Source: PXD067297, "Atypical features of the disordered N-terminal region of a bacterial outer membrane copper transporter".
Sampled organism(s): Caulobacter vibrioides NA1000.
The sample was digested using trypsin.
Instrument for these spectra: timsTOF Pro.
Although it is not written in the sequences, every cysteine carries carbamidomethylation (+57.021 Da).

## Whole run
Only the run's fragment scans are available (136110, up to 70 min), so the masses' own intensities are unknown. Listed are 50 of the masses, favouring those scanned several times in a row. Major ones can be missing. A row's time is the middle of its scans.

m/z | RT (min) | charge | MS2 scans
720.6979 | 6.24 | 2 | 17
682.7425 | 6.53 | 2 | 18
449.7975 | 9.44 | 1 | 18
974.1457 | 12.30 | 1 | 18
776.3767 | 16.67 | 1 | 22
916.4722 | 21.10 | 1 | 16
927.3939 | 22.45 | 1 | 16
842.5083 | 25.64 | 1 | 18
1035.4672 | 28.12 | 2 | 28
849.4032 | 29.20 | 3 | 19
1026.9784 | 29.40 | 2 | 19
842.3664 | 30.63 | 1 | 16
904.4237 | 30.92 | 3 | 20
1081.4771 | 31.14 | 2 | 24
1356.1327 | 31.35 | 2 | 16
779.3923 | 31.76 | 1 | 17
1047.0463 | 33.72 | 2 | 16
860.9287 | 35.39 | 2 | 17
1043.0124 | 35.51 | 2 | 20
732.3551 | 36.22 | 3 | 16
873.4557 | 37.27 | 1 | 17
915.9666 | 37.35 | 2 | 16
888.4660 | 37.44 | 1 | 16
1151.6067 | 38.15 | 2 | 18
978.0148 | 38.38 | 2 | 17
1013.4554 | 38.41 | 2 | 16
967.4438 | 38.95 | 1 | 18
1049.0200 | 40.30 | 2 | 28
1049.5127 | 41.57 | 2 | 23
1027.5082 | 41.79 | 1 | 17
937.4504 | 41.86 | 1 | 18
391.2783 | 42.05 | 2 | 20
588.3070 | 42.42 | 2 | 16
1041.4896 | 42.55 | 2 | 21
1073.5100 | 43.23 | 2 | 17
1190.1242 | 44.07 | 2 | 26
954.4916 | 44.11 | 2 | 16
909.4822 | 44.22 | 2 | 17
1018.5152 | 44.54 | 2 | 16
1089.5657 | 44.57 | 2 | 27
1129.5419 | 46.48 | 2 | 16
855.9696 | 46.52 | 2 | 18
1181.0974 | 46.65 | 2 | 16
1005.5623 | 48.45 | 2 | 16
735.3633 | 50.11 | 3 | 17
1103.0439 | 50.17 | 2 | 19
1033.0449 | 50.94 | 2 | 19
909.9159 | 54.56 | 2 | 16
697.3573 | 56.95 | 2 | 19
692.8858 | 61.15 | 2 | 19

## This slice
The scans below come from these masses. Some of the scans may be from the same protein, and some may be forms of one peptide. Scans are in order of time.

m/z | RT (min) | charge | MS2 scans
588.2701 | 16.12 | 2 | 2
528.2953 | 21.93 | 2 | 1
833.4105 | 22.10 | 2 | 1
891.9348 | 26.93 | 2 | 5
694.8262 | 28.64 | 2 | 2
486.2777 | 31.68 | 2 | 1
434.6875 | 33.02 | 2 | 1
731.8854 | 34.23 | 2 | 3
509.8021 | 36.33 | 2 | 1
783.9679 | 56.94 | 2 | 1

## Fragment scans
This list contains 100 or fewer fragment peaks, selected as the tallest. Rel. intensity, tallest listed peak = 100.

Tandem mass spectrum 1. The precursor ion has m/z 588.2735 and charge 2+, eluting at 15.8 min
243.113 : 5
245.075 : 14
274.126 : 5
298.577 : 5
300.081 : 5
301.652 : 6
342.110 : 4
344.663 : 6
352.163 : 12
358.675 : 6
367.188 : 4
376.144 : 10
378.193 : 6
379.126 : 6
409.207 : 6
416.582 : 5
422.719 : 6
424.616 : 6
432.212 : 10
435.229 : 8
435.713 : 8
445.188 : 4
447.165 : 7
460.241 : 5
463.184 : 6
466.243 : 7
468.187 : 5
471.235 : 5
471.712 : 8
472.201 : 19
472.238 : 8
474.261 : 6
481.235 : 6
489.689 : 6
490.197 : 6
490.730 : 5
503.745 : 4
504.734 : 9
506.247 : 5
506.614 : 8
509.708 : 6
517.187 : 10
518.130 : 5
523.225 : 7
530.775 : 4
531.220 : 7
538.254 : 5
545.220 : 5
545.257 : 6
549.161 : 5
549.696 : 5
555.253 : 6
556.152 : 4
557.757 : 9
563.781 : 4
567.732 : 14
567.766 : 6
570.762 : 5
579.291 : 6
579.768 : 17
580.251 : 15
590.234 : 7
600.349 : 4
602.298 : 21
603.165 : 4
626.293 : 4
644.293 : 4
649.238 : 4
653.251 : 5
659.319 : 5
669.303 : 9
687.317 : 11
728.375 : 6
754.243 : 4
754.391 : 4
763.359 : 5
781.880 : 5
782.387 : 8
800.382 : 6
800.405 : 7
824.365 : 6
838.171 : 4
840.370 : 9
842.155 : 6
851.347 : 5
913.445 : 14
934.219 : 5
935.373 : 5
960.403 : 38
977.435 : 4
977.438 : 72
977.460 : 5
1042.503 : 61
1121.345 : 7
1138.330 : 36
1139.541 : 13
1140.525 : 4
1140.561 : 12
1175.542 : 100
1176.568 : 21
Interpretation: TPHVDHINQD, very strong
From: Succinyl-CoA:coenzyme A transferase (CCNA_03840, A0A0H3CG62)
Ions assigned: 245.075 = y2-NH3; 376.144 = y3; 435.229 = b4; 472.201 = y4-NH3; 579.768 = precursor-NH3^2+; 626.293 = y5; 659.319 = a6; 669.303 = b6-H2O; 687.317 = b6; 782.387 = b7-H2O; 800.405 = b7; 840.370 = y7; 960.403 = y8-NH3; 977.438 = y8; 1042.503 = b9; 1175.542 = precursor

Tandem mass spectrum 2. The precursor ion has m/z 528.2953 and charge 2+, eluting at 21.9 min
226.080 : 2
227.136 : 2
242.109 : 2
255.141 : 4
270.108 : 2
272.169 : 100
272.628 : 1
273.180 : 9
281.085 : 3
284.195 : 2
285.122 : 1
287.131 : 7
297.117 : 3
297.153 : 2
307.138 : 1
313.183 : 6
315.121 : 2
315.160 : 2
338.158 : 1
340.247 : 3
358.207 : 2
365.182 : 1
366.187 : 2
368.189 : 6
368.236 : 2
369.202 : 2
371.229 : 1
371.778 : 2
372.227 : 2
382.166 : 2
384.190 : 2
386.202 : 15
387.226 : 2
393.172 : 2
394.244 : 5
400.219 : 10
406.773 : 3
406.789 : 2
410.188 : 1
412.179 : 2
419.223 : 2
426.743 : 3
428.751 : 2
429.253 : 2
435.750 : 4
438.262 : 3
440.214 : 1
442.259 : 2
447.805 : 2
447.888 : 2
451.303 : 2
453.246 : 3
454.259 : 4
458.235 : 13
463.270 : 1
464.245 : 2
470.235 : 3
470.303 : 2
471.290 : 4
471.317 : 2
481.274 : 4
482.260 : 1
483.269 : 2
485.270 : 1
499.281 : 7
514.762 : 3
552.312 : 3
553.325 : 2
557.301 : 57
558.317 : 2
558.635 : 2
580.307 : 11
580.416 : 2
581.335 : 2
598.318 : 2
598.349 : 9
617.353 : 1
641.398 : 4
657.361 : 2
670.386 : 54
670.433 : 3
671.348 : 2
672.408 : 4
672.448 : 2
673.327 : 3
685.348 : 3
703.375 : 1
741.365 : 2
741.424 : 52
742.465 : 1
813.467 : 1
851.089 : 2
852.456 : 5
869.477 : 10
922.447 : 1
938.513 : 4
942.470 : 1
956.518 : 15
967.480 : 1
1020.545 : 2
Interpretation: VSQALVADPR, very strong
From: 2,5-dioxovalerate dehydrogenase (CCNA_02881, A0A0H3CBS0)
Ions assigned: 255.141 = y2-NH3; 272.169 = y2; 284.195 = internal ALV; 287.131 = internal SQA; 297.153 = b3-H2O; 313.183 = internal QAL; 315.160 = b3; 358.207 = a4; 368.189 = b4-H2O; 386.202 = b4; 400.219 = internal SQAL; 458.235 = y4; 471.290 = a5; 481.274 = b5-H2O; 482.260 = b5-NH3; 499.281 = b5; 557.301 = y5; 581.335 = b6-NH3; 598.349 = b6; 670.386 = y6; 741.424 = y7; 852.456 = y8-NH3; 869.477 = y8; 938.513 = y9-H2O; 956.518 = y9

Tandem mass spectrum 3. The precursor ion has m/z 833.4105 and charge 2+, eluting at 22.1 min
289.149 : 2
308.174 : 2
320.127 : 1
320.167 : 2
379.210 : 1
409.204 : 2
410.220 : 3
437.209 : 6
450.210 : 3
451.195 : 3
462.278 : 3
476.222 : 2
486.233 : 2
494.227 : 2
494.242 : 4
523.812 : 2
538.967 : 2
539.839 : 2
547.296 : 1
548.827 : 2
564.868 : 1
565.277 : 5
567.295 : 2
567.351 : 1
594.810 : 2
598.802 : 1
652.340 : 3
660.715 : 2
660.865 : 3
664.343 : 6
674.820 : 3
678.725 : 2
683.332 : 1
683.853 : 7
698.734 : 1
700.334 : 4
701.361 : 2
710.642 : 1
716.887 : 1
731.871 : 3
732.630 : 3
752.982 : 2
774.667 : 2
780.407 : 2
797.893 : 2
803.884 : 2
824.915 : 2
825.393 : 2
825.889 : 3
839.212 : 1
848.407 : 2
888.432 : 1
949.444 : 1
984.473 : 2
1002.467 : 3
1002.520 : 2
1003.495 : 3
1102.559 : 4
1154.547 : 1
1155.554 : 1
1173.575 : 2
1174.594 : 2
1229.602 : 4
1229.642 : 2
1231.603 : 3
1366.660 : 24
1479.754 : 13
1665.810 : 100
Interpretation: ADIHGAVNSTHLMGSR, very strong
From: Succinyl-CoA:coenzyme A transferase (CCNA_03840, A0A0H3CG62)
Ions assigned: 379.210 = internal IHGA; 437.209 = b4; 450.210 = y4; 476.222 = b5-H2O; 494.242 = b5; 565.277 = b6; 664.343 = b7; 674.820 = y13-H2O^2+; 683.332 = y6-NH3; 731.871 = y14-NH3^2+; 797.893 = y15^2+; 888.432 = y8; 949.444 = b10-NH3; 984.473 = y9-H2O; 1002.467 = y9; 1155.554 = y11-NH3; 1229.602 = y12; 1366.660 = y13; 1479.754 = y14; 1665.810 = precursor

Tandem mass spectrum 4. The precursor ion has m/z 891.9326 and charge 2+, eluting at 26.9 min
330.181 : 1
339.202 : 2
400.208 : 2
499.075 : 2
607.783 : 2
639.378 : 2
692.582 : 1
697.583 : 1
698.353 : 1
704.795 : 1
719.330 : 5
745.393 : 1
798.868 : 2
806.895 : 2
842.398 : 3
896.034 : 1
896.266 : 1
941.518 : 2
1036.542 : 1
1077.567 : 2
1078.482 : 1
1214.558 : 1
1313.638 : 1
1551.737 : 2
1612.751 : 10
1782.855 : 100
Interpretation: VAPAMVHGGPFPSTSDGR, strong
From: 2,5-dioxovalerate dehydrogenase (CCNA_02881, A0A0H3CBS0)
Ions assigned: 339.202 = b4; 607.783 = y12^2+; 719.330 = y7; 745.393 = b8-H2O; 806.895 = y16^2+; 842.398 = y17^2+; 1214.558 = y12; 1313.638 = y13; 1551.737 = b16; 1612.751 = y16; 1782.855 = precursor

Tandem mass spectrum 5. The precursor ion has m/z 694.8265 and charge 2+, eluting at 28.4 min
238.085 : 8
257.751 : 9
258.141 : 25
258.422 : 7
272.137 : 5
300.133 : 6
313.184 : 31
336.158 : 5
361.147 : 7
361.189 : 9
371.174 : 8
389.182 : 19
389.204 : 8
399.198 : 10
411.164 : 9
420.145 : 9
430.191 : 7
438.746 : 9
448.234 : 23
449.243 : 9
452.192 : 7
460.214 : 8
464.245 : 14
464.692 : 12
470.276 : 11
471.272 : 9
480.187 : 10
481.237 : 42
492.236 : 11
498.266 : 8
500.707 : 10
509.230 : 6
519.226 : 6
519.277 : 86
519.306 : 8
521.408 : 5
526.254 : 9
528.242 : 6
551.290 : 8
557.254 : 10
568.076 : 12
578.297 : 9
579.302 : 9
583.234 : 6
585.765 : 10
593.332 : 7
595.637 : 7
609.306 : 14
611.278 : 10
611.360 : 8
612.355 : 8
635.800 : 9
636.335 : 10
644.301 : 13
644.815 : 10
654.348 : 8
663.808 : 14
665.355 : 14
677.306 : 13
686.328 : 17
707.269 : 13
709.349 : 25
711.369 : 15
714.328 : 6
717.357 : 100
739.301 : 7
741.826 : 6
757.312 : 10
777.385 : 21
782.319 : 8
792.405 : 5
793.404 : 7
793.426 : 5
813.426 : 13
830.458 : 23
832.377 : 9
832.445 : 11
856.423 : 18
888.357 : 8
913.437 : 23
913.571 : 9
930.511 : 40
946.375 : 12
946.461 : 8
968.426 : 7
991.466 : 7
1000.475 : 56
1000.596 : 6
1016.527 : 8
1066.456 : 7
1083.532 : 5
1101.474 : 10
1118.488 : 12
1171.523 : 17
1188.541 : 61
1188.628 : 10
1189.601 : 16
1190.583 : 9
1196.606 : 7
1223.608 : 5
Interpretation: TVGMSGFTGSGYPK, very strong
From: Succinyl-CoA:coenzyme A transferase (CCNA_03840, A0A0H3CG62)
Ions assigned: 258.141 = b3; 361.189 = a4; 371.174 = b4-H2O; 389.182 = b4; 464.245 = y4; 492.236 = y10-NH3^2+; 551.290 = y5; 557.254 = y11-H2O^2+; 585.765 = y12-H2O^2+; 635.800 = y13-NH3^2+; 644.301 = y13^2+; 686.328 = precursor-NH3^2+; 709.349 = y7; 856.423 = y8; 913.437 = y9; 1000.475 = y10; 1171.523 = y12-NH3; 1188.541 = y12

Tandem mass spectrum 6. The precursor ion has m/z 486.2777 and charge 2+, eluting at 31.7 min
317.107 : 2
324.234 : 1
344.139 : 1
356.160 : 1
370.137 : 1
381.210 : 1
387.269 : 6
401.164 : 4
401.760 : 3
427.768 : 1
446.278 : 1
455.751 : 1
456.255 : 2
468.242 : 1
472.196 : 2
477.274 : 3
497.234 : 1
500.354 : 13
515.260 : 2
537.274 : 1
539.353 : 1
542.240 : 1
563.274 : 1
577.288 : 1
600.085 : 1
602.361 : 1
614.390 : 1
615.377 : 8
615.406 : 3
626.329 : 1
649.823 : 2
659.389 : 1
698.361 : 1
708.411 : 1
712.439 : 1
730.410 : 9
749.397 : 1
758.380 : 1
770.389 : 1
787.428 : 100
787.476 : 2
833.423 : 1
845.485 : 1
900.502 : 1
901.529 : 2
Interpretation: AIGDDLIVR, very strong
From: 2,5-dioxovalerate dehydrogenase (CCNA_02881, A0A0H3CBS0)
Ions assigned: 387.269 = y3; 401.164 = internal IGDD; 472.196 = b5; 477.274 = precursor-H2O^2+; 500.354 = y4; 615.377 = y5; 698.361 = b7; 730.410 = y6; 770.389 = y7-NH3; 787.428 = y7; 900.502 = y8

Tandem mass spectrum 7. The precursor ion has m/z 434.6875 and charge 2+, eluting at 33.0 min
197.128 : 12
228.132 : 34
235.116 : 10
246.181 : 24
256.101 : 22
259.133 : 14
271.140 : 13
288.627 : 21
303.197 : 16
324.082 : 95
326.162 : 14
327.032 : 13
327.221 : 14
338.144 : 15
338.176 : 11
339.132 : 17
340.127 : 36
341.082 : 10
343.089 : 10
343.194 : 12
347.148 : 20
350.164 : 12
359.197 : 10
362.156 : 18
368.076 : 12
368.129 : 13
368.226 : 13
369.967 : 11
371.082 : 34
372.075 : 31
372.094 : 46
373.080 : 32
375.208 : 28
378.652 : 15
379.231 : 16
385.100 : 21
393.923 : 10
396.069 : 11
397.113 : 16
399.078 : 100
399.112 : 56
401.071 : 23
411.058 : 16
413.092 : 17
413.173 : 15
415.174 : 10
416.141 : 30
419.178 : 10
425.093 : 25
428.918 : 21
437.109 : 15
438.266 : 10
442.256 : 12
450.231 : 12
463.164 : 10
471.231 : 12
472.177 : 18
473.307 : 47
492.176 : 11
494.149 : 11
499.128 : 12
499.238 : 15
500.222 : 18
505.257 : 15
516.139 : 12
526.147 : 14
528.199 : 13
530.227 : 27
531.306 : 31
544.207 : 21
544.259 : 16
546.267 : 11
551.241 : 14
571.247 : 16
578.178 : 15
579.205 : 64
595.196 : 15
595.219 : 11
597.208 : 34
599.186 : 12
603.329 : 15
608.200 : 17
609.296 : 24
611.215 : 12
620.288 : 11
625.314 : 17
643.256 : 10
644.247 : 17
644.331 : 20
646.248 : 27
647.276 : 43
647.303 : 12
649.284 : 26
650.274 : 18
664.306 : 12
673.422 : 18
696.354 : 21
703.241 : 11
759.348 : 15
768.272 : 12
Interpretation: unassigned

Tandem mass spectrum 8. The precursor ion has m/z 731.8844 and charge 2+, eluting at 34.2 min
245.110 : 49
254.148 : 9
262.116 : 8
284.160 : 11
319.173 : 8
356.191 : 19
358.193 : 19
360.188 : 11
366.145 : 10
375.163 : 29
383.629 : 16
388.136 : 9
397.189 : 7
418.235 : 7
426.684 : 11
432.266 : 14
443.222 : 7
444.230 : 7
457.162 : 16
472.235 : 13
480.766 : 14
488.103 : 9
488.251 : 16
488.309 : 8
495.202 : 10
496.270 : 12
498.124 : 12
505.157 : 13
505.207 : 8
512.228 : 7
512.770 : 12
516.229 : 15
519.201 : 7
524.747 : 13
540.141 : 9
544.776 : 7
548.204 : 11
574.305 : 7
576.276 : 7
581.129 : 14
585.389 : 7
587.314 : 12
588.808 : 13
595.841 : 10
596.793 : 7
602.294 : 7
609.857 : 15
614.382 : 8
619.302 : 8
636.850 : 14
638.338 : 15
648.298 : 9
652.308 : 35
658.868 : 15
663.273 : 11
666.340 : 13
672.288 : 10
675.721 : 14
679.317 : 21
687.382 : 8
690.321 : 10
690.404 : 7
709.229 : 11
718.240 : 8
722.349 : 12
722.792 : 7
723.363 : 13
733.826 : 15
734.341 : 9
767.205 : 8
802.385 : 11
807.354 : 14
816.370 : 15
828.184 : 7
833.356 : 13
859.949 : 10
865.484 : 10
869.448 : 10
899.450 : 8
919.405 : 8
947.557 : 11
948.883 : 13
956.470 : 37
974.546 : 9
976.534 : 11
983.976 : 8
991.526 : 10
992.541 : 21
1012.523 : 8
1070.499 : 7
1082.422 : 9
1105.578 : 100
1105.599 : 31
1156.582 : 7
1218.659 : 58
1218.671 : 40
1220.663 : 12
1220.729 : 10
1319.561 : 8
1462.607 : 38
Interpretation: unidentified

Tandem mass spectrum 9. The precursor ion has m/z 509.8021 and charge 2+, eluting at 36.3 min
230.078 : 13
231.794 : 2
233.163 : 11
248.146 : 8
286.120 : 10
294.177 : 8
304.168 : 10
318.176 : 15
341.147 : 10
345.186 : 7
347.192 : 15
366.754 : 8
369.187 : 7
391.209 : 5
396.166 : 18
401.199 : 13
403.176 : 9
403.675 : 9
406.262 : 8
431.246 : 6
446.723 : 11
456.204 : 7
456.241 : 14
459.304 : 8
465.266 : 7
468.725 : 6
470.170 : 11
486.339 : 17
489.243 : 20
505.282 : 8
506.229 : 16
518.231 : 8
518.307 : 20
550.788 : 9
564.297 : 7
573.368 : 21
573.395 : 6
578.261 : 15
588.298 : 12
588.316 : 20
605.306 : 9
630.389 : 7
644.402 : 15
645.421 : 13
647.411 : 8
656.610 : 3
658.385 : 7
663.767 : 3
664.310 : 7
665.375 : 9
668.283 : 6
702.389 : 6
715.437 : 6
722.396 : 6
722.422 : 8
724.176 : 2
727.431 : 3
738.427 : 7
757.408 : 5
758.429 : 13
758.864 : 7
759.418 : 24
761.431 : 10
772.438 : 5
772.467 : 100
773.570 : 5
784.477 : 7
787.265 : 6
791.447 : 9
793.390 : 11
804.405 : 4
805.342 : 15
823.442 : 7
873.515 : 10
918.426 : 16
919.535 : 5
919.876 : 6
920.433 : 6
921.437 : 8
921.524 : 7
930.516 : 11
Interpretation: VFGAASLVVR, very strong
From: 2,5-dioxovalerate dehydrogenase (CCNA_02881, A0A0H3CBS0)
Ions assigned: 304.168 = b3; 486.339 = y4; 573.368 = y5; 644.402 = y6; 715.437 = y7; 772.467 = y8; 919.535 = y9

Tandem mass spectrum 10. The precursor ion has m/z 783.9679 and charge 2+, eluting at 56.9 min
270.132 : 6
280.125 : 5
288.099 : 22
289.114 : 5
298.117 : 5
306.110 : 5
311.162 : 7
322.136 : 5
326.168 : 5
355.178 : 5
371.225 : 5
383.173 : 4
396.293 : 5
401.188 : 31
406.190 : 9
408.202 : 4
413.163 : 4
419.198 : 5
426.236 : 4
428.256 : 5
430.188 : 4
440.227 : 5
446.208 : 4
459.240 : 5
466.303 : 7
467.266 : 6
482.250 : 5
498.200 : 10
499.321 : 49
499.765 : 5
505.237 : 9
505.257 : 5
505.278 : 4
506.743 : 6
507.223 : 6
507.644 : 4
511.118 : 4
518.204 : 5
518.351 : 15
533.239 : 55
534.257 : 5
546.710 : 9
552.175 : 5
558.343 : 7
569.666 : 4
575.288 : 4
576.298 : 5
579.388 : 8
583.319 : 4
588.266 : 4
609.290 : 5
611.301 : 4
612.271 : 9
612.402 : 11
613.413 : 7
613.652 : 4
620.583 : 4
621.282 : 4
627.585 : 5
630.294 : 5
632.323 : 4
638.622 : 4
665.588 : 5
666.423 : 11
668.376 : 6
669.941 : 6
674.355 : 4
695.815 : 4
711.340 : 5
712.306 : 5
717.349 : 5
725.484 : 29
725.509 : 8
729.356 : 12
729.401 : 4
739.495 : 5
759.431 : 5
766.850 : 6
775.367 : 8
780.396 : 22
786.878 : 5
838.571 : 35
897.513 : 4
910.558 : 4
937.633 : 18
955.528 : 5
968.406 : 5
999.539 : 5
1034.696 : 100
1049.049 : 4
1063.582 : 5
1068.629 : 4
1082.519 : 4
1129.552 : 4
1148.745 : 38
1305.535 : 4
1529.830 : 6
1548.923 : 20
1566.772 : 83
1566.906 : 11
Interpretation: MSSINPVILLPAALK, very strong
From: 2,5-dioxovalerate dehydrogenase (CCNA_02881, A0A0H3CBS0)
Ions assigned: 288.099 = b3-H2O; 306.110 = b3; 401.188 = b4-H2O; 419.198 = b4; 499.321 = y5; 533.239 = b5; 612.271 = b6-H2O; 612.402 = y6; 630.294 = b6; 666.423 = y13-NH3^2+; 711.340 = b7-H2O; 725.484 = y7; 729.356 = b7; 838.571 = y8; 937.633 = y9; 955.528 = b9; 1034.696 = y10; 1068.629 = b10; 1148.745 = y11

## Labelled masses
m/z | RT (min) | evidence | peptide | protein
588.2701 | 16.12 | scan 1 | TPHVDHINQD | Succinyl-CoA:coenzyme A transferase (A0A0H3CG62)
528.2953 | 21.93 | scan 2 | VSQALVADPR | 2,5-dioxovalerate dehydrogenase (A0A0H3CBS0)
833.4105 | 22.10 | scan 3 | ADIHGAVNSTHLMGSR | Succinyl-CoA:coenzyme A transferase (A0A0H3CG62)
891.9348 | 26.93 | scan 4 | VAPAMVHGGPFPSTSDGR | 2,5-dioxovalerate dehydrogenase (A0A0H3CBS0)
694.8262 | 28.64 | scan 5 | TVGMSGFTGSGYPK | Succinyl-CoA:coenzyme A transferase (A0A0H3CG62)
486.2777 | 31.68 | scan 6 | AIGDDLIVR | 2,5-dioxovalerate dehydrogenase (A0A0H3CBS0)
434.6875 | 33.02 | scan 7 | unknown | -
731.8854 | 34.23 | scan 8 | unknown | -
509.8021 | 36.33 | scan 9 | VFGAASLVVR | 2,5-dioxovalerate dehydrogenase (A0A0H3CBS0)
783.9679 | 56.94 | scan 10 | MSSINPVILLPAALK | 2,5-dioxovalerate dehydrogenase (A0A0H3CBS0)

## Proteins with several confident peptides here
- Scans 1, 3 and 5: 3 peptides of Succinyl-CoA:coenzyme A transferase (CCNA_03840, A0A0H3CG62). These scans cover residues 40-53, 376-391 and 429-438 of its 514 residues.
- Scans 2, 4, 6, 9 and 10: 5 peptides of 2,5-dioxovalerate dehydrogenase (CCNA_02881, A0A0H3CBS0). These scans cover residues 80-88, 225-234, 267-281, 396-405 and 462-479 of its 528 residues.